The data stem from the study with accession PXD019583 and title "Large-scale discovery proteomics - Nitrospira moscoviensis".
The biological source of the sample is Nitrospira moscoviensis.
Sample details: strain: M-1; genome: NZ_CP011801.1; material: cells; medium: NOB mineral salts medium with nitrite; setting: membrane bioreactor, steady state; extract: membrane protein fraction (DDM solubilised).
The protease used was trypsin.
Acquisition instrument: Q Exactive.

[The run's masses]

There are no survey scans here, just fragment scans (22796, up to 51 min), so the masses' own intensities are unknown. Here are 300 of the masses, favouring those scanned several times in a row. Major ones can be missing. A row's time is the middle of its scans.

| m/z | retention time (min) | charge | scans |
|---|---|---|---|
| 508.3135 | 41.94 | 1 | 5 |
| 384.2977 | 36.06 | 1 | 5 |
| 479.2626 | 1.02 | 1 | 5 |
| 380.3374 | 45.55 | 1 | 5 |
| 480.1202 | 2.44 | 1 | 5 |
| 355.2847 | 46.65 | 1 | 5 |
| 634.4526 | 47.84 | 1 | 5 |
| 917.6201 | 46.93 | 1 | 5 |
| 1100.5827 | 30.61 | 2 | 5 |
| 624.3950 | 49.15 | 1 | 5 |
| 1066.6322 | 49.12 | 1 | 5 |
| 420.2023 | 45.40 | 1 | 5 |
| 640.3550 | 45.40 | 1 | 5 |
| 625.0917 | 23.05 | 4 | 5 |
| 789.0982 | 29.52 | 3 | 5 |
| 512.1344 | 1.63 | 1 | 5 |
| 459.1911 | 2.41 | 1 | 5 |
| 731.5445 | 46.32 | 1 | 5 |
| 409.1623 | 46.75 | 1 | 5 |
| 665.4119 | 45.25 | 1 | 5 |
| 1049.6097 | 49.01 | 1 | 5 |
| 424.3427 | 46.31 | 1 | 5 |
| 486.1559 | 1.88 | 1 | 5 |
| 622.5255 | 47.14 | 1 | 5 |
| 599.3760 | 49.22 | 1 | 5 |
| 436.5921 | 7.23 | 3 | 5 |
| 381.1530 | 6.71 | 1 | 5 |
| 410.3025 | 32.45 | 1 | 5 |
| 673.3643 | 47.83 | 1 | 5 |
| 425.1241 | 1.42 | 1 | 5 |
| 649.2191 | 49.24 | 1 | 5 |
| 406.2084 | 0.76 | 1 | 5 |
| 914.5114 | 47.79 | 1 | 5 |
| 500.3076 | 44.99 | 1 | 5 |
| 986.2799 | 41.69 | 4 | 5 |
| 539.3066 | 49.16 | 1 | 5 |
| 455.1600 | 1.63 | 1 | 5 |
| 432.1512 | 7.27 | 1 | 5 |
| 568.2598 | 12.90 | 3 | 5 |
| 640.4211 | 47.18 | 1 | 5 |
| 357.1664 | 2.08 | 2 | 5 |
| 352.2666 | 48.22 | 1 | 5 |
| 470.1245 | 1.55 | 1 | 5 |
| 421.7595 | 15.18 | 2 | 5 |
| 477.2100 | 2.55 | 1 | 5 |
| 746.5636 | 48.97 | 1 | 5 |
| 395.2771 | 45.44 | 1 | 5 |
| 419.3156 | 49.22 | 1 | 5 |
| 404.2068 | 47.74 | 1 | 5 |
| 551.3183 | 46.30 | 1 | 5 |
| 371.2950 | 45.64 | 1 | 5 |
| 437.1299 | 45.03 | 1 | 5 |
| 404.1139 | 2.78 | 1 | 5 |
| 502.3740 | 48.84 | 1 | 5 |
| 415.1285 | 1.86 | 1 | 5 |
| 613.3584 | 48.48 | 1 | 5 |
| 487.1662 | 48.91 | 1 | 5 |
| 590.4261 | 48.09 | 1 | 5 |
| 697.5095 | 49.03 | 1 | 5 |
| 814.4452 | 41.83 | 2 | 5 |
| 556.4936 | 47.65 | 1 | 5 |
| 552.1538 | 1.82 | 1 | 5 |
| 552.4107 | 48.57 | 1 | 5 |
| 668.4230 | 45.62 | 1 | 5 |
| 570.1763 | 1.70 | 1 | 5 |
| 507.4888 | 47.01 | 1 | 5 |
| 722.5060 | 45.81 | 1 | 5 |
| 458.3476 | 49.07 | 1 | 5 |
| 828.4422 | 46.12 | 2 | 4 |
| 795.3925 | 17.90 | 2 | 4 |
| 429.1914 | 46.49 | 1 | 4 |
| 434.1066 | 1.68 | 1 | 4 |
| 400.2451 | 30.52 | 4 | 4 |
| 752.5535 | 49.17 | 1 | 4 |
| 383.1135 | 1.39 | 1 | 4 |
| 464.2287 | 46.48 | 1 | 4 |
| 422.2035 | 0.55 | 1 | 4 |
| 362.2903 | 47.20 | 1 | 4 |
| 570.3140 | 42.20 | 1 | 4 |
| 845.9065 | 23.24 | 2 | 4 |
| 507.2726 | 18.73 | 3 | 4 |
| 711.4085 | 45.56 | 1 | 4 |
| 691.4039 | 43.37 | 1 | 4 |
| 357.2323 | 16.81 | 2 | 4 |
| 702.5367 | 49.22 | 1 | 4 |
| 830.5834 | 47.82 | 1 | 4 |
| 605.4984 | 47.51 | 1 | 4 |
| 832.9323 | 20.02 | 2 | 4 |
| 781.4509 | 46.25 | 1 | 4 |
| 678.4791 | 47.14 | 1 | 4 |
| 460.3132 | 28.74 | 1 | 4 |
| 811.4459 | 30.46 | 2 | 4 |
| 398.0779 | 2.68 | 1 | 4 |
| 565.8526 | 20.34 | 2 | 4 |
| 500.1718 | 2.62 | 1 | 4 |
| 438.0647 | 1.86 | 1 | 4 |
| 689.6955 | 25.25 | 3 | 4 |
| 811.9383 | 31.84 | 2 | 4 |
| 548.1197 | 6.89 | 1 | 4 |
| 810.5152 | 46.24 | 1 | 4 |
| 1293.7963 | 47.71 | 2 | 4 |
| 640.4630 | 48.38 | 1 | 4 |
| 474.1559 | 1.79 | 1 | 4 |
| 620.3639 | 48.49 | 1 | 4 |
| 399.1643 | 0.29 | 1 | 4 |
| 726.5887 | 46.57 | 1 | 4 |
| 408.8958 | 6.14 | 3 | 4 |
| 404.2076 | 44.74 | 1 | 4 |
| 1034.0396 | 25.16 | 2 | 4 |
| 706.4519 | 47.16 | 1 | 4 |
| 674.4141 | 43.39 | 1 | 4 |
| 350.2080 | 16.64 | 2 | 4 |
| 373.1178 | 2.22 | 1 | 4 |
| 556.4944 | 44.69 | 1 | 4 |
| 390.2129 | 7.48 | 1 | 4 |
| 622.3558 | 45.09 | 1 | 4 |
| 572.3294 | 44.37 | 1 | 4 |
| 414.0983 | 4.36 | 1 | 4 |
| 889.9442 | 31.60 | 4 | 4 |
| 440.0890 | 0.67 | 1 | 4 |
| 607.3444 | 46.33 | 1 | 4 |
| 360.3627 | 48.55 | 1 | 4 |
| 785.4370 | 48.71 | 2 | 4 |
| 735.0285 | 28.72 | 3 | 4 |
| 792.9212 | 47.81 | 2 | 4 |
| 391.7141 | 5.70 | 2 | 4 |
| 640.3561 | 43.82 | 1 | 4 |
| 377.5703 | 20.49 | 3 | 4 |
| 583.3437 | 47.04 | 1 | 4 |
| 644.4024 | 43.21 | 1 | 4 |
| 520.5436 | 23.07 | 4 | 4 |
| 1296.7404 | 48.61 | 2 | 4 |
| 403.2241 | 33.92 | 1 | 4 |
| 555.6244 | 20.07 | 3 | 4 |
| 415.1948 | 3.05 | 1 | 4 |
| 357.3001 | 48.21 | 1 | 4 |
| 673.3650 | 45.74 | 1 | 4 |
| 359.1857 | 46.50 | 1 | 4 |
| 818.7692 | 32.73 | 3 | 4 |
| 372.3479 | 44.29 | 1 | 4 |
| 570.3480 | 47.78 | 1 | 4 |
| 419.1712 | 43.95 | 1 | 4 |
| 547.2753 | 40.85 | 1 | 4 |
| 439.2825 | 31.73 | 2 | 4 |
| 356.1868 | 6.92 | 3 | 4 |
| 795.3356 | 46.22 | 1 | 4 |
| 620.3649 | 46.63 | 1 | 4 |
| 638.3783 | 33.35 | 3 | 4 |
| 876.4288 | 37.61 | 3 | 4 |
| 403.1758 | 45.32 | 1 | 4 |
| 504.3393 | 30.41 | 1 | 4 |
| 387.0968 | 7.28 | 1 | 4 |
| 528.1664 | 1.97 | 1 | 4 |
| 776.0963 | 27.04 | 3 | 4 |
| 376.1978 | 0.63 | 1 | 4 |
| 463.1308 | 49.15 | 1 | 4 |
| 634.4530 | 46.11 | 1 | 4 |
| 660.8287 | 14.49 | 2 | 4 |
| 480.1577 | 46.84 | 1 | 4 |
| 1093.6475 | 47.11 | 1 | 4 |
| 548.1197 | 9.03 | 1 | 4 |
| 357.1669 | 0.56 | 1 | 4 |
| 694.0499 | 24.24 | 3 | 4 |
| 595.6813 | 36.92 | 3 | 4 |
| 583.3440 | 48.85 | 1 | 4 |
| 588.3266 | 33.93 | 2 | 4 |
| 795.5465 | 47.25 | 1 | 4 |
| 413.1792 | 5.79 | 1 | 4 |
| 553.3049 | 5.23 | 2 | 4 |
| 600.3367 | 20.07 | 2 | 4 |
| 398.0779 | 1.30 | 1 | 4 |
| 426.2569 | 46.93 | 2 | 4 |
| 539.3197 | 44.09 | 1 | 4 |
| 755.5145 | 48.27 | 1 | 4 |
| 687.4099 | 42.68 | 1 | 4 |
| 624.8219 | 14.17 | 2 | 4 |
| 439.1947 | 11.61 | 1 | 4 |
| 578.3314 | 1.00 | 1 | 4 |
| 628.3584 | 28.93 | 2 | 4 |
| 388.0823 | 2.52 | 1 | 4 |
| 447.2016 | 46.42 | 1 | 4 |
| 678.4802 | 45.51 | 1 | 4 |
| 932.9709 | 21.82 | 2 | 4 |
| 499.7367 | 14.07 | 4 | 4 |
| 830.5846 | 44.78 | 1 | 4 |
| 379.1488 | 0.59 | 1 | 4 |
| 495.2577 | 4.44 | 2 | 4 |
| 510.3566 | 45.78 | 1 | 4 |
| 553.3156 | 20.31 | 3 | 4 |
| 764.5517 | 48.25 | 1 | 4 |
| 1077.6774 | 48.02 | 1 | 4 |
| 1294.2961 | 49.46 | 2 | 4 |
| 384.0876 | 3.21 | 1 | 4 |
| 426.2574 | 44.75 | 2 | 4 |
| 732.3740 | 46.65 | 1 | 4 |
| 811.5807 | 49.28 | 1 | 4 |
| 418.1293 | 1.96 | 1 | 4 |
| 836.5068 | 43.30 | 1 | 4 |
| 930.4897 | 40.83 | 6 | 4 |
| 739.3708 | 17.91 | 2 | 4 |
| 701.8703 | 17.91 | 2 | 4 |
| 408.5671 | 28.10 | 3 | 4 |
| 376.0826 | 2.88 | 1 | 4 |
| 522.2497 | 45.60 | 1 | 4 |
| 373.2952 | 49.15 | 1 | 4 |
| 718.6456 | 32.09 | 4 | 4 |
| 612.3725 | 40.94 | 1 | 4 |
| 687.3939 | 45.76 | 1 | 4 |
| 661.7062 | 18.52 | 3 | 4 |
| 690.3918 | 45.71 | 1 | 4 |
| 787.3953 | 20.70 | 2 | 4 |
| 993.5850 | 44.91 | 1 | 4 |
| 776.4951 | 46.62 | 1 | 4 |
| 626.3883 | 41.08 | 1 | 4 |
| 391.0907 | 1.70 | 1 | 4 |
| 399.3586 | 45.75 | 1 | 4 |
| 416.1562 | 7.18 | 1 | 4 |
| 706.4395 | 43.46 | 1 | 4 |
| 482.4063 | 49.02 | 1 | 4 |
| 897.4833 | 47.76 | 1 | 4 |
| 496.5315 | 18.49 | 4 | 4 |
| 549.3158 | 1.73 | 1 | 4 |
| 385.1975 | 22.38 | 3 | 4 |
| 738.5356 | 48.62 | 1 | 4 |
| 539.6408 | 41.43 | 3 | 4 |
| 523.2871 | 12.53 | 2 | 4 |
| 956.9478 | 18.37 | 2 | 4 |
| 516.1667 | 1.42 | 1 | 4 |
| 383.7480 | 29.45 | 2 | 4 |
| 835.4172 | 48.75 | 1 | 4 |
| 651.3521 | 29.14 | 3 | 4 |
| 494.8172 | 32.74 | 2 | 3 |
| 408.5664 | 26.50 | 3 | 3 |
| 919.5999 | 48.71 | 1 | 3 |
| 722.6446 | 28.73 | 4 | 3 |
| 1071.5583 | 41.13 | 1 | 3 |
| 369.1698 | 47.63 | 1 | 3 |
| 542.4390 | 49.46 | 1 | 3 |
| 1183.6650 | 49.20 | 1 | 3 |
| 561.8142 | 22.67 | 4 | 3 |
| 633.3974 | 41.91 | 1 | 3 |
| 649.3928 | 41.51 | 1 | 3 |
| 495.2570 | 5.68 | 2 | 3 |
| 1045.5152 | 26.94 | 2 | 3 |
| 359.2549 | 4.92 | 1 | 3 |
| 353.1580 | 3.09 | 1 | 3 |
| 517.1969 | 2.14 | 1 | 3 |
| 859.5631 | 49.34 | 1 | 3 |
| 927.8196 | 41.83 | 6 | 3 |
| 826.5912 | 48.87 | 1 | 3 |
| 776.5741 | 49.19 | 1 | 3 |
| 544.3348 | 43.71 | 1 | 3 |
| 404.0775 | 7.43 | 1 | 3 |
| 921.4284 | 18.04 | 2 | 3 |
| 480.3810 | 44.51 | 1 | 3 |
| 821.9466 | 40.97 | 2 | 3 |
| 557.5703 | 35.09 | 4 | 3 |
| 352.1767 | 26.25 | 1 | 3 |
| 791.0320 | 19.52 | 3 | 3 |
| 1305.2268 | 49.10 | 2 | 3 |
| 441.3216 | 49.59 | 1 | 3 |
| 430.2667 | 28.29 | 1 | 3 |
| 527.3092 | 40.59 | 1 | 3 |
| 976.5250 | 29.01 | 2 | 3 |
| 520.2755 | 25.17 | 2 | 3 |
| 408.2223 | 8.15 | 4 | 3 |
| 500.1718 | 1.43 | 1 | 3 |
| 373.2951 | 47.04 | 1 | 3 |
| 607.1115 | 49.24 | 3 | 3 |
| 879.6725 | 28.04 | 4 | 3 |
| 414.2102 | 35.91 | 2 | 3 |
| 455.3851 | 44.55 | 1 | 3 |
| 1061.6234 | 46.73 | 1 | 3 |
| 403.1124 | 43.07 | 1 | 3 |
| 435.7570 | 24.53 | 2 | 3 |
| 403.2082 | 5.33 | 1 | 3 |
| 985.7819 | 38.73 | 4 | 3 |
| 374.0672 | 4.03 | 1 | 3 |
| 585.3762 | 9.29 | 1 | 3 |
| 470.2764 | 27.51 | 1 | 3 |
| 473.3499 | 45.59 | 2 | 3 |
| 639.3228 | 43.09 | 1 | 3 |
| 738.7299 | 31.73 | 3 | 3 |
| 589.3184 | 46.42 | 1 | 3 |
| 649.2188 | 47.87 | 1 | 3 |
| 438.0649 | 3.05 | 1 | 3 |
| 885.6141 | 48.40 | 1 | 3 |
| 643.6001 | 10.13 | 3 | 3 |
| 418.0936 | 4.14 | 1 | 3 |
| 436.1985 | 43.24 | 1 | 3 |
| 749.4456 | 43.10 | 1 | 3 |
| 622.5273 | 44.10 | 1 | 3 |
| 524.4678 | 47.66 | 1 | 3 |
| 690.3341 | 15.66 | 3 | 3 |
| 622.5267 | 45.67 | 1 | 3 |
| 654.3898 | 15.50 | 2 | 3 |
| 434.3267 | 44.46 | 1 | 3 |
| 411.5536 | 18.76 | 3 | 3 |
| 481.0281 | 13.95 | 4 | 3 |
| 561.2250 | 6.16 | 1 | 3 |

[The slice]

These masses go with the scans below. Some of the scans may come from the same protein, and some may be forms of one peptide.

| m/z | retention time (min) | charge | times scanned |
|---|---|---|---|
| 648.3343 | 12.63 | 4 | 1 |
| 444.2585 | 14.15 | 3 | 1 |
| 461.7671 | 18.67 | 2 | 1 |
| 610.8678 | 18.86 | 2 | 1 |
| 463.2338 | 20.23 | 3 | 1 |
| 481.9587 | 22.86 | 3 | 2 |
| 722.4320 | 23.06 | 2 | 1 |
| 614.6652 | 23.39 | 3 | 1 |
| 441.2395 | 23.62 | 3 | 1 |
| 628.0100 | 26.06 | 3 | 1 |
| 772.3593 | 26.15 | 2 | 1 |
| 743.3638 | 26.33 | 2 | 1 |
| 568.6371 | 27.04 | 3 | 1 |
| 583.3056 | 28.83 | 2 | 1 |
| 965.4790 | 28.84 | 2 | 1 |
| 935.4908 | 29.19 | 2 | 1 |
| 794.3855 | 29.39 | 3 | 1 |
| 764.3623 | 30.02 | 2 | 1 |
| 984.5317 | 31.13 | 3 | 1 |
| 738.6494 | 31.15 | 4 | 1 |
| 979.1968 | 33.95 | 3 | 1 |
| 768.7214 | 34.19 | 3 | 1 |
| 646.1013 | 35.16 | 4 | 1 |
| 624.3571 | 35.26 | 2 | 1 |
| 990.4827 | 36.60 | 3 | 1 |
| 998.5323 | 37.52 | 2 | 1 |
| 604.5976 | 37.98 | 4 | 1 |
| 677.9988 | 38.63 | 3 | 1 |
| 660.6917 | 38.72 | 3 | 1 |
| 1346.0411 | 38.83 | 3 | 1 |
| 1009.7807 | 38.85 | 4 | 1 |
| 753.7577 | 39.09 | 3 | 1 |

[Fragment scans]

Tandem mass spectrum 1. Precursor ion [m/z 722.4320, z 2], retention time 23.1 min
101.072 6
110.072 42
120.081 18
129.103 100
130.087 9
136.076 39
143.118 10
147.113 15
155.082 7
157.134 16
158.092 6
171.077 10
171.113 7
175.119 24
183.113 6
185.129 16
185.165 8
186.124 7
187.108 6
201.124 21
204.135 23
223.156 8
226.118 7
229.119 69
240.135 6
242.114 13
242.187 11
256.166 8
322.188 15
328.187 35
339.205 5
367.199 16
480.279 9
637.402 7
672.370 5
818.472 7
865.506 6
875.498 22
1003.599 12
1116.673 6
Call: VEVLKGPAAVLYGK (99%)
Assignments: 147.11 y1 +K | 204.14 y2 +G | 367.20 y3 +Y | 480.28 y4 +L | 818.47 y8 | 875.50 y9 +G | 1003.60 y10 +K | 1116.67 y11 +L | 229.12 b2 +VE | 328.19 b3 +V | 865.51 b9 | 129.10 y1-18 | 130.09 y1-17 | 186.12 y2-18 | 187.11 y2-17 | 201.12 a2 | 143.12 int AV-28 | 155.08 int GP | 171.11 int AV | 226.12 int GPA | 240.14 int PAA | 242.19 int LK | 339.21 int PAAV | 136.08 imm. Y

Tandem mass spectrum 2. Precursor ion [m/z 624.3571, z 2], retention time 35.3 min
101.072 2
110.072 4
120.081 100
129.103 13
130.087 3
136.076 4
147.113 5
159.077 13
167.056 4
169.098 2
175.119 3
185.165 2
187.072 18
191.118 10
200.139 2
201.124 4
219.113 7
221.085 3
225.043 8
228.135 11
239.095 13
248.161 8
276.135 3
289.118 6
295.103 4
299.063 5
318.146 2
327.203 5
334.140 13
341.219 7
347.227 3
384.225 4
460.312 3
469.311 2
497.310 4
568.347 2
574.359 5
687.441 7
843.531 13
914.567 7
Call: DAFAGVINLVTK (99%)
Assignments: 147.11 y1 +K | 248.16 y2 +T | 347.23 y3 +V | 460.31 y4 +L | 574.36 y5 +N | 687.44 y6 +I | 843.53 y8 +GV | 914.57 y9 +A | 187.07 b2 +DA | 334.14 b3 +F | 129.10 y1-18 | 130.09 y1-17 | 159.08 a2 | 191.12 int AF-28 | 200.14 int IN-28 | 201.12 int VT | 219.11 int AF | 228.14 int IN | 276.14 int FAG | 327.20 int VIN | 341.22 int INL | 384.23 int GVIN | 120.08 imm. F

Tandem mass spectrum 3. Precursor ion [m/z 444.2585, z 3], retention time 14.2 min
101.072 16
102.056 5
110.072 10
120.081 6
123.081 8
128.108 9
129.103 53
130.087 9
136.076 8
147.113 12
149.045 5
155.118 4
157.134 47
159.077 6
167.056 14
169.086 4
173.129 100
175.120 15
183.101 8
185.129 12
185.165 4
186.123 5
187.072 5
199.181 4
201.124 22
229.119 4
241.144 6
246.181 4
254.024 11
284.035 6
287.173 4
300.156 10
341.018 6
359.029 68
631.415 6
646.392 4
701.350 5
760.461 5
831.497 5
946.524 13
Call: TVAIDAETGKVVK (99%)
Assignments: 147.11 y1 +K | 246.18 y2 +V | 173.13 y3^2 +V | 631.42 y6 +TGK | 760.46 y7 +E | 831.50 y8 +A | 946.52 y9 +D | 201.12 b2 +TV | 129.10 y1-18 | 130.09 y1-17 | 287.17 int TGK | 300.16 int AID | 102.06 imm. E

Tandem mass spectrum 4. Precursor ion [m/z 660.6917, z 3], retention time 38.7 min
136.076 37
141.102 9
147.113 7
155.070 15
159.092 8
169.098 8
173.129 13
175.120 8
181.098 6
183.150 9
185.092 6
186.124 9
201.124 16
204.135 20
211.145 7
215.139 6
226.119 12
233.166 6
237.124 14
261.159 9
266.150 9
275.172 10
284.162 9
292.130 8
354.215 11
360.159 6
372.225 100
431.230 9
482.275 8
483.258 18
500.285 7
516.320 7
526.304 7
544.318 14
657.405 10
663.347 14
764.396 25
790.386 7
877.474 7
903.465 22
Call: LPSVFLMDLSLTYQPAGK (99%)
Assignments: 147.11 y1 +K | 204.14 y2 +G | 275.17 y3 +A | 372.23 y4 +P | 500.29 y5 +Q | 663.35 y6 +Y | 764.40 y7 +T | 877.47 y8 +L | 211.15 b2 +LP | 544.32 b5 +SVF | 657.41 b6 +L | 903.47 b8 +MD | 186.12 y2-18 | 354.22 y4-18 | 483.26 y5-17 | 526.30 b5-18 | 183.15 a2 | 516.32 a5 | 141.10 int PA-28 | 169.10 int PA | 173.13 int LS-28 | 185.09 int PS | 201.12 int LS | 215.14 int LT | 226.12 int QP | 233.17 int FL-28 | 261.16 int FL | 266.15 int PSV-18 | 284.16 int PSV | 292.13 int YQ | 360.16 int LMD | 431.23 int PSVF | 136.08 imm. Y

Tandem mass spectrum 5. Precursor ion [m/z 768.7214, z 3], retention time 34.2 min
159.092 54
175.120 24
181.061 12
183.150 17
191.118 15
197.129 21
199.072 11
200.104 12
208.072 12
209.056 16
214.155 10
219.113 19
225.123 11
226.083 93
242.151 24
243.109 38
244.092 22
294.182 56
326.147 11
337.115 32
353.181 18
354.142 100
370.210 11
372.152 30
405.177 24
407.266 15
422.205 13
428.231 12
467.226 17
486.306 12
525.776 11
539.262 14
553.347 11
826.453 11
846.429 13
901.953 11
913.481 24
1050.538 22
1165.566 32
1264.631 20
Call: ENQLQAGLWVDHSSANFLFK (99%)
Assignments: 294.18 y2 +FK | 407.27 y3 +L | 370.21 y6^2 +ANF | 826.45 y7 +S | 913.48 y8 +S | 1050.54 y9 +H | 525.78 y9^2 | 1165.57 y10 +D | 1264.63 y11 +V | 846.43 y15^2 | 244.09 b2 +EN | 372.15 b3 +Q | 901.95 y16-17^2 | 226.08 b2-18 | 354.14 b3-18 | 467.23 b4-18 | 200.10 int QA | 214.16 int QL-28 | 242.15 int QL | 243.11 int NQ | 428.23 int AGLW | 159.09 imm. W

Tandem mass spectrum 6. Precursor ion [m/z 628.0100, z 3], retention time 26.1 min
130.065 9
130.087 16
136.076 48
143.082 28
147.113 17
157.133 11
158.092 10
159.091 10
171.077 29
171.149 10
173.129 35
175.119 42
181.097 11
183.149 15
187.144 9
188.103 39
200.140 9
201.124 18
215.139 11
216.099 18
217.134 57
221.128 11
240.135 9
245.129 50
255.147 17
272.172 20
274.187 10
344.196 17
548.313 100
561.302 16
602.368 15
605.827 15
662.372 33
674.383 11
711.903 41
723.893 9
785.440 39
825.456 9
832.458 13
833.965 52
Call: NTPFVLDGFRIHNVPR (99%)
Assignments: 175.12 y1 +R | 272.17 y2 +P | 548.31 y9^2 | 605.83 y10^2 +D | 662.37 y11^2 +L | 711.90 y12^2 +V | 785.44 y13^2 +F | 833.97 y14^2 +P | 216.10 b2 +NT | 158.09 y1-17 | 255.15 y2-17 | 825.46 y14-17^2 | 188.10 a2 | 217.13 int PF-28 | 245.13 int PF | 344.20 int PFV

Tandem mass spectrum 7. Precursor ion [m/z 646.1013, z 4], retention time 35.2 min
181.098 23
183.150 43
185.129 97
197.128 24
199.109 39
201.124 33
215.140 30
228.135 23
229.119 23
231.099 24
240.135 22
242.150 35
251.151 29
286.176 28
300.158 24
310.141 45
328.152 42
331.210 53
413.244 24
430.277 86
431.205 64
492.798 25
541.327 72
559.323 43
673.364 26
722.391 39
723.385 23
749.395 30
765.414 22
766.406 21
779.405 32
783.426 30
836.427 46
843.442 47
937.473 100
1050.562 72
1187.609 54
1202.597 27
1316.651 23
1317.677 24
Call: AITPTELGIGALQEHLTNYEVGVR (90%)
Assignments: 331.21 y3 +GVR | 430.28 y4 +V | 559.32 y5 +E | 722.39 y6 +Y | 836.43 y7 +N | 937.47 y8 +T | 1050.56 y9 +L | 1187.61 y10 +H | 1316.65 y11 +E | 779.41 y13^2 +LQ | 843.44 y15^2 +GA | 185.13 b2 +AI | 286.18 b3 +T | 783.43 b8 | 766.41 b15^2 | 413.24 y4-17 | 765.41 b8-18 | 181.10 int TP-18 | 197.13 int IT-18 | 199.11 int TP | 201.12 int EV-28 | 215.14 int IT | 228.14 int GIG | 229.12 int EV | 231.10 int TE | 242.15 int LQ | 251.15 int HL | 300.16 int TPT | 310.14 int PTE-18 | 328.15 int PTE

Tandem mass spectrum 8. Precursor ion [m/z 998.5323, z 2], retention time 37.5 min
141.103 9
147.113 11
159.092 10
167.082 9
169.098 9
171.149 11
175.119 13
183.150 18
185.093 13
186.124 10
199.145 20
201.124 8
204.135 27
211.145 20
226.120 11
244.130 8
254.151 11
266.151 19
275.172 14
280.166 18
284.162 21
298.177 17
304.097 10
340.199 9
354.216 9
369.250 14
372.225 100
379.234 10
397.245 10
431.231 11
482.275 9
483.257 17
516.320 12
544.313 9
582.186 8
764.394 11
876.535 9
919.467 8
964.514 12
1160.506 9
Against scan 4, the neutral mass is about 16.00 Da heavier. The peaks in common include scan 4's b2, b5, y1, y2, y3, y4 and y7. Moved by the same mass: that scan's b8 to 919.47.
Call: LPSVFLM(+15.99)DLSLTYQPAGK (99%)
Assignments: 147.11 y1 +K | 204.14 y2 +G | 275.17 y3 +A | 372.23 y4 +P | 764.39 y7 +TYQ | 964.51 y9 +SL | 211.15 b2 +LP | 298.18 b3 +S | 397.25 b4 +V | 544.31 b5 +F | 919.47 b8 +LM(+15.99)D | 186.12 y2-18 | 354.22 y4-18 | 483.26 y5-17 | 280.17 b3-18 | 379.23 b4-18 | 183.15 a2 | 369.25 a4 | 516.32 a5 | 141.10 int PA-28 | 167.08 int PS-18 | 169.10 int PA | 185.09 int PS | 201.12 int LS | 226.12 int QP | 266.15 int PSV-18 | 284.16 int PSV | 431.23 int PSVF

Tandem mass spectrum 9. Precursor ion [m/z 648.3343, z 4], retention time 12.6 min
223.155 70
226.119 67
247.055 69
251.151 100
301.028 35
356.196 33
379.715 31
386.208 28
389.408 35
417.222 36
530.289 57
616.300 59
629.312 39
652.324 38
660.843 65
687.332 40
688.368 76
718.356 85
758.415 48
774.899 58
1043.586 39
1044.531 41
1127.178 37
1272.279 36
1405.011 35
Call: no peptide assigned

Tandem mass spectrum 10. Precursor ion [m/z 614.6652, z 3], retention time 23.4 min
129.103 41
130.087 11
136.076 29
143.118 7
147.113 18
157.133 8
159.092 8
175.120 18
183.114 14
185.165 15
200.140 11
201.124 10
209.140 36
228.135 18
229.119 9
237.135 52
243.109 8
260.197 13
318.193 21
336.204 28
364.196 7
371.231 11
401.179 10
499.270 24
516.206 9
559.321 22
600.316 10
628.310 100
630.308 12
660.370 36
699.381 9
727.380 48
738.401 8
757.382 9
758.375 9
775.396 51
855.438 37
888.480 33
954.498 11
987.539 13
Call: HVVYEVQVLDTGNQLK (99%)
Assignments: 147.11 y1 +K | 260.20 y2 +L | 559.32 y5 +GNQ | 660.37 y6 +T | 775.40 y7 +D | 888.48 y8 +L | 237.14 b2 +HV | 336.20 b3 +V | 499.27 b4 +Y | 628.31 b5 +E | 727.38 b6 +V | 364.20 b6^2 | 855.44 b7 +Q | 954.50 b8 +V | 129.10 y1-18 | 130.09 y1-17 | 371.23 y3-17 | 757.38 y7-18 | 758.38 y7-17 | 318.19 b3-18 | 209.14 a2 | 600.32 a5 | 699.38 a6 | 200.14 int VQ-28 | 201.12 int EV-28 | 228.14 int VQ | 229.12 int EV | 243.11 int NQ | 401.18 int TGNQ | 136.08 imm. Y

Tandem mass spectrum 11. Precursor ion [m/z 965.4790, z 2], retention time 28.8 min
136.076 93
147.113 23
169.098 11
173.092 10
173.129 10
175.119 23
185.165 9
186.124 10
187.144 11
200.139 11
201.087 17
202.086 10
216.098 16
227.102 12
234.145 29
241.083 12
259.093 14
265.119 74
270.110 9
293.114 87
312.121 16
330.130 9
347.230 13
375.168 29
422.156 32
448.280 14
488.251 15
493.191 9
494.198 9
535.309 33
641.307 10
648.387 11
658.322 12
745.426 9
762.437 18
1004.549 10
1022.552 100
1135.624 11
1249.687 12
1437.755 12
Call: YEEASTNLPYNLSTLSK (99%)
Assignments: 147.11 y1 +K | 234.15 y2 +S | 347.23 y3 +L | 448.28 y4 +T | 535.31 y5 +S | 648.39 y6 +L | 762.44 y7 +N | 1022.55 y9 +PY | 1135.62 y10 +L | 1249.69 y11 +N | 1437.76 y13 +ST | 293.11 b2 +YE | 422.16 b3 +E | 493.19 b4 +A | 1004.55 y9-18 | 265.12 a2 | 173.09 int EA-28 | 201.09 int EA | 216.10 int TN | 241.08 int EE-18 | 259.09 int EE | 312.12 int EEA-18 | 330.13 int EEA | 375.17 int PYN | 488.25 int NLPY | 136.08 imm. Y

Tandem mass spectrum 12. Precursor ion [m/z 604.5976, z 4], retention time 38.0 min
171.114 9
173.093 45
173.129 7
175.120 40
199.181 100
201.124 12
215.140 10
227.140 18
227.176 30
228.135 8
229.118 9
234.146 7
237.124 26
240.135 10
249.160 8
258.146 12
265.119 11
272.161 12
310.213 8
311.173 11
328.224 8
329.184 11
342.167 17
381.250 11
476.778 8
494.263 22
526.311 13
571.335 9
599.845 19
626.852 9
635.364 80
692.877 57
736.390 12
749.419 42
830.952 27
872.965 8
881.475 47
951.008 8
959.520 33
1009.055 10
Call: LITAVGVTYLDAFVNHLSAVRR (99%)
Assignments: 175.12 y1 +R | 476.78 y8^2 | 526.31 y9^2 +V | 599.85 y10^2 +F | 635.36 y11^2 +A | 692.88 y12^2 +D | 749.42 y13^2 +L | 830.95 y14^2 +Y | 881.48 y15^2 +T | 959.52 y17^2 +GV | 1009.06 y18^2 +V | 227.18 b2 +LI | 328.22 b3 +T | 571.34 y5-17 | 626.85 y11-17^2 | 872.97 y15-17^2 | 951.01 y17-17^2 | 310.21 b3-18 | 381.25 b4-18 | 199.18 a2 | 171.11 int AV | 173.09 int TA | 173.13 int VT-28 | 201.12 int VT | 215.14 int IT | 228.14 int AVG | 229.12 int LD | 237.12 int TY-28 | 240.14 int GVT-18 | 258.15 int GVT | 265.12 int TY | 272.16 int TAV | 329.18 int TAVG

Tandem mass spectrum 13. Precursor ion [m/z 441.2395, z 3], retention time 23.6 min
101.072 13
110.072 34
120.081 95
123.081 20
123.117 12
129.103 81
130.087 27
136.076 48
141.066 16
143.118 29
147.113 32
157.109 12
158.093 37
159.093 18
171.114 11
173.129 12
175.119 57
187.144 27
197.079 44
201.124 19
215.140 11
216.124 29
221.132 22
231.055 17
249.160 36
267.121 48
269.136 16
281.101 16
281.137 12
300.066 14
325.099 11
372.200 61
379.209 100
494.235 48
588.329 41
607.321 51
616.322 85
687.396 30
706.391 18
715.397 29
Call: RNTPFVLDGFR (99%)
Assignments: 175.12 y1 +R | 379.21 y3 +GF | 494.24 y4 +D | 607.32 y5 +L | 706.39 y6 +V | 372.20 b3 +RNT | 616.32 b5 +PF | 715.40 b6 +V | 157.11 y1-18 | 158.09 y1-17 | 588.33 a5 | 687.40 a6 | 120.08 imm. F

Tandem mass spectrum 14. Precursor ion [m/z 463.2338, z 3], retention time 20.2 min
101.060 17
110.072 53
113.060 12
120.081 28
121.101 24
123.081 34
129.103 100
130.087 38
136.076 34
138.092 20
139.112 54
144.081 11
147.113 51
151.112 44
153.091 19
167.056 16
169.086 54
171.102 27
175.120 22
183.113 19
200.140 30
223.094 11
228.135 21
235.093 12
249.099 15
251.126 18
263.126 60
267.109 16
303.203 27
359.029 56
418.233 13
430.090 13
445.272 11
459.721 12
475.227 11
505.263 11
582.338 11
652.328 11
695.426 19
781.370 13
Call: INLEHEFSN(+0.98)GVK (99%)
Assignments: 147.11 y1 +K | 303.20 y3 +GV | 418.23 y4 +N(+0.98) | 505.26 y5 +S | 652.33 y6 +F | 781.37 y7 +E | 459.72 y8^2 +H | 228.14 b2 +IN | 129.10 y1-18 | 130.09 y1-17 | 200.14 a2 | 110.07 imm. H | 120.08 imm. F

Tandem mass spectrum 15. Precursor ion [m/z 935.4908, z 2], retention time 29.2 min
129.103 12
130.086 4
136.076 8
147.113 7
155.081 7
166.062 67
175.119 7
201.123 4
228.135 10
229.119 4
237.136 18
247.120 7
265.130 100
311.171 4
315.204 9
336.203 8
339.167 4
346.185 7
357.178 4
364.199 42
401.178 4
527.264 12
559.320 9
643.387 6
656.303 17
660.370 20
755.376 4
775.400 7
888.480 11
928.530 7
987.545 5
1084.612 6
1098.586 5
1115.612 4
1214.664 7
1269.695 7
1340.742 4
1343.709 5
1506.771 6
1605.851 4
Against scan 10, this peptide measures about 27.99 Da heavier. Shared peaks include that scan's y1, y5, y6, y7 and y8. Shifted by that mass: that scan's b2 to 265.13, b3 to 364.20, b4 to 527.26, b5 to 656.30, b6 to 755.38.
Call: (+27.99)-HVVYEVQVLDTGNQLK (90%)
Assignments: 147.11 y1 +K | 559.32 y5 | 660.37 y6 +T | 775.40 y7 +D | 888.48 y8 +L | 987.55 y9 +V | 1115.61 y10 +Q | 1214.66 y11 +V | 1343.71 y12 +E | 1506.77 y13 +Y | 1605.85 y14 +V | 166.06 b1 +(+27.99)-H | 265.13 b2 +V | 364.20 b3 +V | 527.26 b4 +Y | 656.30 b5 +E | 755.38 b6 +V | 129.10 y1-18 | 130.09 y1-17 | 1098.59 y10-17 | 247.12 b2-18 | 346.19 b3-18 | 237.14 a2 | 336.20 a3 | 201.12 int EV-28 | 228.14 int VQ | 229.12 int EV | 339.17 int EVQ-18 | 357.18 int EVQ | 401.18 int TGNQ | 136.08 imm. Y

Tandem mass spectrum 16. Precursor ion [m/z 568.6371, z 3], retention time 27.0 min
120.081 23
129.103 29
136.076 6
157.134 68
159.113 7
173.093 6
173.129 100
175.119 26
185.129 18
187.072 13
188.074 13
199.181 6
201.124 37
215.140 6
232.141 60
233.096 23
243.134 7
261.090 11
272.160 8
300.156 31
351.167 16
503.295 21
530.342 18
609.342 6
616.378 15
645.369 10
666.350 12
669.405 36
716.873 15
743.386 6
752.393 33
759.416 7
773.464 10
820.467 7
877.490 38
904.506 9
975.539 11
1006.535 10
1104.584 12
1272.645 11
Call: SLATSVETIRELGDGR (90%)
Assignments: 175.12 y1 +R | 232.14 y2 +G | 666.35 y12^2 | 716.87 y13^2 +T | 752.39 y14^2 +A | 201.12 b2 +SL | 272.16 b3 +A | 743.39 y14-18^2 | 173.13 a2
Likely also present: AIDALIEAMKDGAVKR, charge 3, m/z 567.65; its peaks: 185.13 b2 | 300.16 b3 | 530.34 y5 | 645.37 y6 | 773.46 y7 | 904.51 y8 | 975.54 y9 | 1104.58 y10

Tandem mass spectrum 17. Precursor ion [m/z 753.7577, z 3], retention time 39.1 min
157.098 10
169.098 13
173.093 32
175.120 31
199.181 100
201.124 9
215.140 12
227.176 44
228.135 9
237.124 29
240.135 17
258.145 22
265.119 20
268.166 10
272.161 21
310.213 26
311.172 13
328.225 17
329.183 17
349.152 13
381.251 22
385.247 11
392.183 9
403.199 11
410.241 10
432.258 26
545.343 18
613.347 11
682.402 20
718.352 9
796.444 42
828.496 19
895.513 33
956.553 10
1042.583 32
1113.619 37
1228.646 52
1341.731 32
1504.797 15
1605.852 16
Against scan 12, the neutral mass is about 156.11 Da lighter. Recurring here: that scan's b2, b3 and y1.
Call: LITAVGVTYLDAFVNHLSAVR (99%)
Assignments: 175.12 y1 +R | 432.26 y4 +SAV | 545.34 y5 +L | 682.40 y6 +H | 796.44 y7 +N | 895.51 y8 +V | 1042.58 y9 +F | 1113.62 y10 +A | 1228.65 y11 +D | 1341.73 y12 +L | 1504.80 y13 +Y | 1605.85 y14 +T | 227.18 b2 +LI | 328.23 b3 +T | 310.21 b3-18 | 381.25 b4-18 | 199.18 a2 | 157.10 int VG | 173.09 int TA | 201.12 int VT | 215.14 int IT | 228.14 int AVG | 237.12 int TY-28 | 240.14 int GVT-18 | 258.15 int GVT | 265.12 int TY | 272.16 int TAV | 329.18 int TAVG | 385.25 int ITAV | 392.18 int YLD

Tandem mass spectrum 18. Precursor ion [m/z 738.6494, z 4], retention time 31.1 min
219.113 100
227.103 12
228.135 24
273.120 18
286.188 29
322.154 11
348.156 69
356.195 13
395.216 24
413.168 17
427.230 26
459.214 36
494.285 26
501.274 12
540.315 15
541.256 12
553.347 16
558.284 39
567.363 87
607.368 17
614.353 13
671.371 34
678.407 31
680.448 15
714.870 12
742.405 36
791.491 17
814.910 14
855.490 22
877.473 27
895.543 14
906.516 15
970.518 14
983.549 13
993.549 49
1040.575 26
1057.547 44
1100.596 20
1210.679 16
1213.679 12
Call: INQALKDTVGIGIAETGNVSDIAIVHM(+15.99)R (99%)
Assignments: 322.15 y2 +M(+15.99)R | 459.21 y3 +H | 558.28 y4 +V | 671.37 y5 +I | 742.41 y6 +A | 855.49 y7 +I | 970.52 y8 +D | 1057.55 y9 +S | 714.87 y13^2 | 814.91 y15^2 +AE | 228.14 b2 +IN | 356.20 b3 +Q | 427.23 b4 +A | 540.32 b5 +L | 983.55 b9 | 1040.58 b10 +G | 1210.68 b12 +IG | 877.47 b26^3 | 395.22 y3-64 | 494.29 y4-64 | 541.26 y4-17 | 607.37 y5-64 | 678.41 y6-64 | 791.49 y7-64 | 906.52 y8-64 | 993.55 y9-64 | 273.12 int TGN

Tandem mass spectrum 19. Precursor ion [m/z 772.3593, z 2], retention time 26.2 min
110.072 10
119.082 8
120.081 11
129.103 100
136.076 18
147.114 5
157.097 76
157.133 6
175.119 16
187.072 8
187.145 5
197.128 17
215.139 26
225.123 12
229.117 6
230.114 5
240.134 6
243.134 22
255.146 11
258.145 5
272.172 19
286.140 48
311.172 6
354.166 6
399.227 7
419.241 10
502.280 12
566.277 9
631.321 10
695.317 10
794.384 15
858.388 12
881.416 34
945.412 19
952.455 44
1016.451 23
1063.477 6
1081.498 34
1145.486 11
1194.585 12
Call: GVELEASYEM(+15.99)FPR (99%)
Assignments: 175.12 y1 +R | 272.17 y2 +P | 419.24 y3 +F | 566.28 y4 +M(+15.99) | 695.32 y5 +E | 858.39 y6 +Y | 945.41 y7 +S | 1016.45 y8 +A | 1145.49 y9 +E | 157.10 b2 +GV | 286.14 b3 +E | 399.23 b4 +L | 255.15 y2-17 | 502.28 y4-64 | 631.32 y5-64 | 794.38 y6-64 | 881.42 y7-64 | 952.46 y8-64 | 1081.50 y9-64 | 1194.59 y10-64 | 129.10 a2 | 258.15 a3 | 215.14 int EL-28 | 225.12 int EL-18 | 229.12 int VE | 243.13 int EL | 120.08 imm. F | 136.08 imm. Y

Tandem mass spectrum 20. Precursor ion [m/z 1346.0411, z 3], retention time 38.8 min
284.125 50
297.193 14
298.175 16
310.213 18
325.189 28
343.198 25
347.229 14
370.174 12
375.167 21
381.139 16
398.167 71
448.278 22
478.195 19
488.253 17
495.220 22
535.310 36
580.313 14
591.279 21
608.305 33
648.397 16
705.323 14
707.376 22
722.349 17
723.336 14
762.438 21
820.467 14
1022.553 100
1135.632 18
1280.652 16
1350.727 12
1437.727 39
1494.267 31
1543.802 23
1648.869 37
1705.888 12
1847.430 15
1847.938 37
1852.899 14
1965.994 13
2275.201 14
Compared with scan 11, the neutral mass is about 2106.16 Da heavier. The peaks in common include that scan's y3, y4, y5, y6, y7, y9 and y10.
Call: IAGTPADNPIVLSEVTVTATRYEEASTNLPYNLSTLSK (90%)
Assignments: 347.23 y3 +LSK | 448.28 y4 +T | 535.31 y5 +S | 648.40 y6 +L | 762.44 y7 +N | 1022.55 y9 +PY | 1135.63 y10 +L | 1350.73 y12 +TN | 1437.73 y26^2 | 1494.27 y27^2 +L | 1543.80 y28^2 +V | 1648.87 y30^2 +PI | 1705.89 y31^2 +N | 343.20 b4 | 325.19 b4-18 | 608.31 b7-18 | 722.35 b8-18 | 723.34 b8-17 | 284.13 int PAD | 310.21 int PIV | 375.17 int PYN | 398.17 int PADN | 488.25 int NLPY | 495.22 int PADNP

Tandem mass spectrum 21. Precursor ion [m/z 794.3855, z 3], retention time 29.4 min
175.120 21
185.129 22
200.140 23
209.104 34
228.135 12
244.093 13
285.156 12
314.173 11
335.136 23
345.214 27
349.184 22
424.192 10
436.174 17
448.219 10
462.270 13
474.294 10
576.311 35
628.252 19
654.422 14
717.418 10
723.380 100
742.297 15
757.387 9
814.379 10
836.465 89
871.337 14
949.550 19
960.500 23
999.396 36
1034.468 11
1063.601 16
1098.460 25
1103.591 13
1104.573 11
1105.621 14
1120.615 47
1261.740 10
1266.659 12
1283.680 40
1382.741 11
Call: AHSQGM(+15.99)NEQVYGNLLFNLSSR (99%)
Assignments: 175.12 y1 +R | 349.18 y3 +SS | 462.27 y4 +L | 576.31 y5 +N | 723.38 y6 +F | 836.47 y7 +L | 949.55 y8 +L | 1063.60 y9 +N | 1120.62 y10 +G | 1283.68 y11 +Y | 1382.74 y12 +V | 209.10 b2 +AH | 424.19 b4 +SQ | 628.25 b6 +GM(+15.99) | 742.30 b7 +N | 871.34 b8 +E | 436.17 b8^2 | 999.40 b9 +Q | 1098.46 b10 +V | 1103.59 y10-17 | 1266.66 y11-17 | 1034.47 b10-64 | 200.14 int QV-28 | 228.14 int QV | 244.09 int NE | 285.16 int GNL | 335.14 int YGN | 448.22 int QVYG

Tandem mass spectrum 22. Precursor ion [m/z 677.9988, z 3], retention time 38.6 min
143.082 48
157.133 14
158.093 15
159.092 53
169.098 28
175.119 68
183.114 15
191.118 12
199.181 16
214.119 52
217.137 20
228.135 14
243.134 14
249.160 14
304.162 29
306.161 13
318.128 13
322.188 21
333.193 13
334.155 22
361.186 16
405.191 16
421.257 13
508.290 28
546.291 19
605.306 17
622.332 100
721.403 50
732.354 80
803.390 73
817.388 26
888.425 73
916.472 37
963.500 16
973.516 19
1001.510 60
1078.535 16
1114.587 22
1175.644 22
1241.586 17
Call: AAAFWMIYDNQVNSVFR (99%)
Assignments: 175.12 y1 +R | 322.19 y2 +F | 421.26 y3 +V | 508.29 y4 +S | 622.33 y5 +N | 721.40 y6 +V | 963.50 y8 +NQ | 1078.54 y9 +D | 1241.59 y10 +Y | 143.08 b2 +AA | 214.12 b3 +A | 361.19 b4 +F | 158.09 y1-17 | 605.31 y5-17 | 333.19 a4 | 228.14 int QV | 306.16 int FW-28 | 318.13 int WM | 334.16 int FW | 405.19 int AFW | 159.09 imm. W

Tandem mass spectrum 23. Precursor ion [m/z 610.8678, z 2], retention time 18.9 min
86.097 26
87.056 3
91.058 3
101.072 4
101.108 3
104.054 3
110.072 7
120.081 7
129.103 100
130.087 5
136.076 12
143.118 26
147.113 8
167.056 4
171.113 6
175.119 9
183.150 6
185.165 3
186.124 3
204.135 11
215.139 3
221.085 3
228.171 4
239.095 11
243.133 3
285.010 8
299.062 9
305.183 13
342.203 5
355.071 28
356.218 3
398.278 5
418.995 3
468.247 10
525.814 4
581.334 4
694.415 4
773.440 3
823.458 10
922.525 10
Call: AVKVELLYTGK (99%)
Assignments: 147.11 y1 +K | 204.14 y2 +G | 305.18 y3 +T | 468.25 y4 +Y | 581.33 y5 +L | 694.42 y6 +L | 823.46 y7 +E | 922.53 y8 +V | 525.81 y9^2 +K | 171.11 b2 +AV | 398.28 b4 +KV | 129.10 y1-18 | 130.09 y1-17 | 186.12 y2-18 | 143.12 a2 | 342.20 int VEL | 356.22 int ELL | 86.10 imm. L/I | 101.11 imm. K | 136.08 imm. Y

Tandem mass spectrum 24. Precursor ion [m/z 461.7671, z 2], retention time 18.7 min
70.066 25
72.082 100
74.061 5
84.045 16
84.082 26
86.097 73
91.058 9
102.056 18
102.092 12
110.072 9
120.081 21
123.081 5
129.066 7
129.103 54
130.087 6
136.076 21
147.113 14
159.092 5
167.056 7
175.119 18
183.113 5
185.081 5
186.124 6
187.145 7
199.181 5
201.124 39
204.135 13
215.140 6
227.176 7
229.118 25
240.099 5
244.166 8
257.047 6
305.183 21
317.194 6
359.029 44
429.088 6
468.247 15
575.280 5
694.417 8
Relative to scan 23, the neutral mass is about 298.20 Da lighter. Shared peaks include scan 23's y1, y2, y3, y4 and y6.
Call: VELLYTGK (99%)
Assignments: 147.11 y1 +K | 204.14 y2 +G | 305.18 y3 +T | 468.25 y4 +Y | 694.42 y6 +LL | 229.12 b2 +VE | 129.10 y1-18 | 130.09 y1-17 | 186.12 y2-18 | 201.12 a2 | 199.18 int LL-28 | 227.18 int LL | 72.08 imm. V | 74.06 imm. T | 84.05 imm. E-18 | 84.08 imm. K-17 | 86.10 imm. L/I | 102.06 imm. E | 136.08 imm. Y

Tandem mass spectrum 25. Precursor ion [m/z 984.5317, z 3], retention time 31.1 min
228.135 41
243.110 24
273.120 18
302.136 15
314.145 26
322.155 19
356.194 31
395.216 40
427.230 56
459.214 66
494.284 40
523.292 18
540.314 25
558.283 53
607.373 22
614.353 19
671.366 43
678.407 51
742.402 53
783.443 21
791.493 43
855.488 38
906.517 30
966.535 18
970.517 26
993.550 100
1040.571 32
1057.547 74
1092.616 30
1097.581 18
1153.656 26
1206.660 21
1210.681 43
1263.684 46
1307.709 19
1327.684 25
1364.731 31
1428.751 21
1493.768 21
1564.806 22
The same neutral mass as scan 18, at another charge and at about the same time. The peaks in common include scan 18's y2, y3, y4, y5, y6, y7, y8 and y9.
Call: INQALKDTVGIGIAETGNVSDIAIVHM(+15.99)R (99%)
Assignments: 322.16 y2 +M(+15.99)R | 459.21 y3 +H | 558.28 y4 +V | 671.37 y5 +I | 742.40 y6 +A | 855.49 y7 +I | 970.52 y8 +D | 1057.55 y9 +S | 1327.68 y12 +GNV | 228.14 b2 +IN | 356.19 b3 +Q | 427.23 b4 +A | 540.31 b5 +L | 783.44 b7 +KD | 1040.57 b10 +TVG | 1153.66 b11 +I | 1210.68 b12 +G | 395.22 y3-64 | 494.28 y4-64 | 607.37 y5-64 | 678.41 y6-64 | 791.49 y7-64 | 906.52 y8-64 | 993.55 y9-64 | 1092.62 y10-64 | 1206.66 y11-64 | 1263.68 y12-64 | 1364.73 y13-64 | 1493.77 y14-64 | 1564.81 y15-64 | 523.29 b5-17 | 966.54 b9-17 | 243.11 int NQ | 273.12 int TGN | 302.14 int AET | 314.15 int NQA

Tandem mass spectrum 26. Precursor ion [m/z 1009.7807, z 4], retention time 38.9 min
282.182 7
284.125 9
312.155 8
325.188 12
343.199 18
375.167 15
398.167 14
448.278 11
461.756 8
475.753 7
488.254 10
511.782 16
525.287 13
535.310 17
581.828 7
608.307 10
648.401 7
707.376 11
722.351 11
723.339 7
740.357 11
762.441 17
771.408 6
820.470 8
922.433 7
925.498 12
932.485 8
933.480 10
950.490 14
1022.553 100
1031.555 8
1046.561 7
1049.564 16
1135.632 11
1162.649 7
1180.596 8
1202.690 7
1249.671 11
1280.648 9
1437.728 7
The same neutral mass as scan 20, in a different charge state and at about the same time. Recurring here: that scan's b4, y4, y5, y6, y7, y9, y10 and y26^2.
Call: IAGTPADNPIVLSEVTVTATRYEEASTNLPYNLSTLSK (90%)
Assignments: 448.28 y4 | 535.31 y5 +S | 648.40 y6 +L | 762.44 y7 +N | 925.50 y8 +Y | 1022.55 y9 +P | 511.78 y9^2 | 1135.63 y10 +L | 1437.73 y26^2 | 343.20 b4 | 740.36 b8 | 950.49 b10 +PI | 1049.56 b11 +V | 1162.65 b12 +L | 1249.67 b13 +S | 325.19 b4-18 | 608.31 b7-18 | 722.35 b8-18 | 723.34 b8-17 | 932.49 b10-18 | 933.48 b10-17 | 1031.56 b11-18 | 284.13 int PAD | 375.17 int PYN | 398.17 int PADN | 488.25 int NLPY

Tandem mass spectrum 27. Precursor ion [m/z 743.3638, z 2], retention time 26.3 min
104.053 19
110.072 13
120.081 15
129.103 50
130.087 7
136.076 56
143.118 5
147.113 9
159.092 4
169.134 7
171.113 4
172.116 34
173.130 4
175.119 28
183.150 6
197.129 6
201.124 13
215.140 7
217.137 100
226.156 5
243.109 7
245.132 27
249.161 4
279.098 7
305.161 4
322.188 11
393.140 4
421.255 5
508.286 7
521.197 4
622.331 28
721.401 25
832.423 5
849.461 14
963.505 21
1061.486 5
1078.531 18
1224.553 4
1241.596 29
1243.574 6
Relative to scan 22, the neutral mass is about 546.26 Da lighter. Recurring here: that scan's y2, y3, y4, y5, y6, y8, y9 and y10.
Call: MIYDNQVNSVFR (99%)
Assignments: 175.12 y1 +R | 322.19 y2 +F | 421.26 y3 +V | 508.29 y4 +S | 622.33 y5 +N | 721.40 y6 +V | 849.46 y7 +Q | 963.51 y8 +N | 1078.53 y9 +D | 1241.60 y10 +Y | 245.13 b2 +MI | 305.16 y2-17 | 217.14 a2 | 243.11 int NQ | 279.10 int YD | 393.14 int YDN | 521.20 int YDNQ | 104.05 imm. M | 120.08 imm. F | 136.08 imm. Y

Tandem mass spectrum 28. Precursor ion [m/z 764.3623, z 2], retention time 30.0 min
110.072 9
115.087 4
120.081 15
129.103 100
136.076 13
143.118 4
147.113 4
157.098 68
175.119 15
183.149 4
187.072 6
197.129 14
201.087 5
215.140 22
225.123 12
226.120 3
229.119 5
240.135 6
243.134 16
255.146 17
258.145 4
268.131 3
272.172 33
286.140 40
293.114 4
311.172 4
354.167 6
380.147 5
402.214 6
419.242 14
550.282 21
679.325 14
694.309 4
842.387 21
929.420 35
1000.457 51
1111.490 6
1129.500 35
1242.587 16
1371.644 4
Against scan 19, the neutral mass is about 15.99 Da lighter. Recurring here: that scan's b2, b3, y1, y2 and y3. Moved by the same mass: scan 19's y4 to 550.28, y5 to 679.33, y6 to 842.39, y7 to 929.42, y8 to 1000.46.
Call: GVELEASYEMFPR (99%)
Assignments: 175.12 y1 +R | 272.17 y2 +P | 419.24 y3 +F | 550.28 y4 +M | 679.33 y5 +E | 842.39 y6 +Y | 929.42 y7 +S | 1000.46 y8 +A | 1129.50 y9 +E | 1242.59 y10 +L | 157.10 b2 +GV | 286.14 b3 +E | 255.15 y2-17 | 402.21 y3-17 | 1111.49 y9-18 | 268.13 b3-18 | 129.10 a2 | 258.15 a3 | 201.09 int EA | 215.14 int EL-28 | 225.12 int EL-18 | 229.12 int VE | 243.13 int EL | 293.11 int YE | 380.15 int SYE | 120.08 imm. F | 136.08 imm. Y

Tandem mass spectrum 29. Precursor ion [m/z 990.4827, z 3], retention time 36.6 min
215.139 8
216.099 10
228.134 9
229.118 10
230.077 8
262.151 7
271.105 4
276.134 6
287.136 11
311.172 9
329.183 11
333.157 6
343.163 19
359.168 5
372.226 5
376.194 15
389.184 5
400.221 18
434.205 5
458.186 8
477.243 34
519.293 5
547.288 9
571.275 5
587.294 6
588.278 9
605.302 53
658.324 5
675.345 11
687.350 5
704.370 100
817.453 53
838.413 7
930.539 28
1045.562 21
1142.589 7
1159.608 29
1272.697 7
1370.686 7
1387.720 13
Call: ITNAFQYNNSNDSLDLNDLIVQTNSR (99%)
Assignments: 262.15 y2 +SR | 376.19 y3 +N | 477.24 y4 +T | 605.30 y5 +Q | 704.37 y6 +V | 817.45 y7 +I | 930.54 y8 +L | 1045.56 y9 +D | 1159.61 y10 +N | 1272.70 y11 +L | 1387.72 y12 +D | 215.14 b2 +IT | 329.18 b3 +N | 400.22 b4 +A | 547.29 b5 +F | 675.35 b6 +Q | 838.41 b7 +Y | 359.17 y3-17 | 587.29 y5-18 | 588.28 y5-17 | 687.35 y6-17 | 1142.59 y10-17 | 1370.69 y12-17 | 311.17 b3-18 | 658.32 b6-17 | 372.23 a4 | 519.29 a5 | 216.10 int TN | 228.13 int LN | 229.12 int LD | 230.08 int ND | 276.13 int FQ | 287.14 int TNA | 333.16 int NAF | 343.16 int DLN | 434.21 int TNAF | 458.19 int DLND

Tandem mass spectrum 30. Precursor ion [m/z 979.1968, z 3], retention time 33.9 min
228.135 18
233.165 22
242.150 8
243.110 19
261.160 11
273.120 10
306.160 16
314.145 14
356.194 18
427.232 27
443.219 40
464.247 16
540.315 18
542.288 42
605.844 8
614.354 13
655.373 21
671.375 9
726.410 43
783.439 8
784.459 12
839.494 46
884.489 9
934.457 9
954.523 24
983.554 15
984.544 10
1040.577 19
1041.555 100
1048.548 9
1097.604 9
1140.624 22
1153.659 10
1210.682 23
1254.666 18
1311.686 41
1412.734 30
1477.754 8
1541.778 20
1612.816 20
Relative to scan 18, this peptide measures about 16.00 Da lighter. The peaks in common include that scan's b2, b3, b4, b5, b9, b10 and b12. Moved by the same mass: scan 18's y2 to 306.16, y3 to 443.22, y4 to 542.29, y5 to 655.37, y6 to 726.41.
Call: INQALKDTVGIGIAETGNVSDIAIVHMR (99%)
Assignments: 306.16 y2 +MR | 443.22 y3 +H | 542.29 y4 +V | 655.37 y5 +I | 726.41 y6 +A | 839.49 y7 +I | 954.52 y8 +D | 1041.56 y9 +S | 1140.62 y10 +V | 1254.67 y11 +N | 1311.69 y12 +G | 1412.73 y13 +T | 1541.78 y14 +E | 1612.82 y15 +A | 228.14 b2 +IN | 356.19 b3 +Q | 427.23 b4 +A | 540.32 b5 +L | 783.44 b7 +KD | 884.49 b8 +T | 983.55 b9 +V | 1040.58 b10 +G | 1153.66 b11 +I | 1210.68 b12 +G | 605.84 b12^2 | 242.15 int GIA | 243.11 int NQ | 273.12 int TGN | 314.15 int NQA

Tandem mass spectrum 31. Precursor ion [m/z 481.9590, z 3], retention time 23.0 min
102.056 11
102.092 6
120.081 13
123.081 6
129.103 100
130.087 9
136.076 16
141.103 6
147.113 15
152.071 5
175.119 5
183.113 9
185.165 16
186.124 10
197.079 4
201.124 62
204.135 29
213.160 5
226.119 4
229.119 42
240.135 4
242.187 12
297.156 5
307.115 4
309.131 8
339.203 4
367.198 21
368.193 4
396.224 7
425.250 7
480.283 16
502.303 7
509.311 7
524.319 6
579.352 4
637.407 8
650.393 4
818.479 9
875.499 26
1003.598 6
Same neutral mass as scan 1, at another charge and at about the same time. Shared peaks include scan 1's b2, y1, y2, y3, y4, y8, y9 and y10.
Call: VEVLKGPAAVLYGK (99%)
Assignments: 147.11 y1 +K | 204.14 y2 +G | 367.20 y3 +Y | 480.28 y4 +L | 579.35 y5 +V | 650.39 y6 +A | 818.48 y8 +PA | 875.50 y9 +G | 1003.60 y10 +K | 502.30 y10^2 | 229.12 b2 +VE | 129.10 y1-18 | 130.09 y1-17 | 186.12 y2-18 | 201.12 a2 | 185.17 int VL-28 | 213.16 int VL | 226.12 int GPA | 240.14 int PAA | 242.19 int LK | 297.16 int GPAA | 339.20 int PAAV | 102.06 imm. E | 136.08 imm. Y

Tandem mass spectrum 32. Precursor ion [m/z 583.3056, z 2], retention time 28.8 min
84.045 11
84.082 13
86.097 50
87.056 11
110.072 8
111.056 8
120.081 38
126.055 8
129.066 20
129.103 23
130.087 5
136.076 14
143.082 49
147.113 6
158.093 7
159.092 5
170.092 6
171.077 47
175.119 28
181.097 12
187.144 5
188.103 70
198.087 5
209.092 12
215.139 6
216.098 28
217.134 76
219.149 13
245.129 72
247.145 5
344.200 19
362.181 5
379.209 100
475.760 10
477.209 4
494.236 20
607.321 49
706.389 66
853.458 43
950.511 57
Compared with scan 13, the neutral mass is about 156.10 Da lighter. Recurring here: scan 13's y1, y3, y4, y5 and y6. Shifted by that mass: scan 13's b3 to 216.10 (b2 here).
Call: NTPFVLDGFR (99%)
Assignments: 175.12 y1 +R | 379.21 y3 +GF | 494.24 y4 +D | 607.32 y5 +L | 706.39 y6 +V | 853.46 y7 +F | 950.51 y8 +P | 475.76 y8^2 | 216.10 b2 +NT | 158.09 y1-17 | 362.18 y3-17 | 477.21 y4-17 | 198.09 b2-18 | 87.06 a1 | 188.10 a2 | 217.13 int PF-28 | 219.15 int FV-28 | 245.13 int PF | 247.15 int FV | 344.20 int PFV | 86.10 imm. L/I | 120.08 imm. F

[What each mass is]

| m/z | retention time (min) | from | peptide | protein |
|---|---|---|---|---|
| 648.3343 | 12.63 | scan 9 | not assigned | - |
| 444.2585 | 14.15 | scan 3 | TVAIDAETGKVVK | PepSY domain-containing protein (A0A0K2GDF8) |
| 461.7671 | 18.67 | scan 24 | VELLYTGK | PepSY domain-containing protein (A0A0K2GDF8) |
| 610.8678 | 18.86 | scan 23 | AVKVELLYTGK | PepSY domain-containing protein (A0A0K2GDF8) |
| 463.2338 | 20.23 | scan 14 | INLEHEFSN(+0.98)GVK | TonB-dependent receptor (A0A0K2GAR6) |
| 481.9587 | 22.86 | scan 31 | VEVLKGPAAVLYGK | TonB-dependent receptor (A0A0K2GAR6) |
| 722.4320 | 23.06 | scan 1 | VEVLKGPAAVLYGK | TonB-dependent receptor (A0A0K2GAR6) |
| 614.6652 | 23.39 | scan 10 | HVVYEVQVLDTGNQLK | PepSY domain-containing protein (A0A0K2GDF8) |
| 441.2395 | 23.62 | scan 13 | RNTPFVLDGFR | TonB-dependent receptor (A0A0K2GAR6) |
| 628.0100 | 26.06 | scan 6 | NTPFVLDGFRIHNVPR | TonB-dependent receptor (A0A0K2GAR6) |
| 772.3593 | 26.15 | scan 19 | GVELEASYEM(+15.99)FPR | TonB-dependent receptor (A0A0K2GAR6) |
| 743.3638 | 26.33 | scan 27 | MIYDNQVNSVFR | TonB-dependent receptor (A0A0K2GAR6) |
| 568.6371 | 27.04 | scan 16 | SLATSVETIRELGDGR | TonB-dependent receptor (A0A0K2GAR6) |
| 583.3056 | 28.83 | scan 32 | NTPFVLDGFR | TonB-dependent receptor (A0A0K2GAR6) |
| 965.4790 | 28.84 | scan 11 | YEEASTNLPYNLSTLSK | TonB-dependent receptor (A0A0K2GAR6) |
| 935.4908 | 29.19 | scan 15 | (+27.99)-HVVYEVQVLDTGNQLK | PepSY domain-containing protein (A0A0K2GDF8) |
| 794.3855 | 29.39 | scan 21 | AHSQGM(+15.99)NEQVYGNLLFNLSSR | TonB-dependent receptor (A0A0K2GAR6) |
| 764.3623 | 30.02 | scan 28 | GVELEASYEMFPR | TonB-dependent receptor (A0A0K2GAR6) |
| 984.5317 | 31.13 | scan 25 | INQALKDTVGIGIAETGNVSDIAIVHM(+15.99)R | TonB-dependent receptor (A0A0K2GAR6) |
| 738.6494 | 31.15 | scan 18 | INQALKDTVGIGIAETGNVSDIAIVHM(+15.99)R | TonB-dependent receptor (A0A0K2GAR6) |
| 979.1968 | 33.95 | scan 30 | INQALKDTVGIGIAETGNVSDIAIVHMR | TonB-dependent receptor (A0A0K2GAR6) |
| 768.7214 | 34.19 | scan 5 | ENQLQAGLWVDHSSANFLFK | TonB-dependent receptor (A0A0K2GAR6) |
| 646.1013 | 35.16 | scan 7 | AITPTELGIGALQEHLTNYEVGVR | TonB-dependent receptor (A0A0K2GAR6) |
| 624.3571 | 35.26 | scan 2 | DAFAGVINLVTK | TonB-dependent receptor (A0A0K2GAR6) |
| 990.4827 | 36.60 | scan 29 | ITNAFQYNNSNDSLDLNDLIVQTNSR | TonB-dependent receptor (A0A0K2GAR6) |
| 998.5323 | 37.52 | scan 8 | LPSVFLM(+15.99)DLSLTYQPAGK | TonB-dependent receptor (A0A0K2GAR6) |
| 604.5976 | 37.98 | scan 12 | LITAVGVTYLDAFVNHLSAVRR | TonB-dependent receptor (A0A0K2GAR6) |
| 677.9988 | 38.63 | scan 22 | AAAFWMIYDNQVNSVFR | TonB-dependent receptor (A0A0K2GAR6) |
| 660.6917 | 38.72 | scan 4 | LPSVFLMDLSLTYQPAGK | TonB-dependent receptor (A0A0K2GAR6) |
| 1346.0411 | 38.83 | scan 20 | IAGTPADNPIVLSEVTVTATRYEEASTNLPYNLSTLSK | TonB-dependent receptor (A0A0K2GAR6) |
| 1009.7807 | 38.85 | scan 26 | IAGTPADNPIVLSEVTVTATRYEEASTNLPYNLSTLSK | TonB-dependent receptor (A0A0K2GAR6) |
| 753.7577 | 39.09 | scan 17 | LITAVGVTYLDAFVNHLSAVR | TonB-dependent receptor (A0A0K2GAR6) |

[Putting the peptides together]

- Scans 1, 2, 4, 5, 6, 7, 8, 11, 12, 13, 14, 16, 17, 18, 19, 20, 21, 22, 25, 26, 27, 28, 29, 30, 31 and 32: 20 peptides of TonB-dependent receptor (NITMOv2_1614, A0A0K2GAR6). These scans cover residues 42-79, 90-117, 164-189, 243-263, 312-349, 375-394, 397-412, 496-519, 531-547, 564-614 and 651-668 of its 715 residues.
- Scans 3, 10, 15, 23 and 24: 4 peptides of PepSY domain-containing protein (NITMOv2_2572, A0A0K2GDF8). These scans cover residues 53-92 of its 92 residues.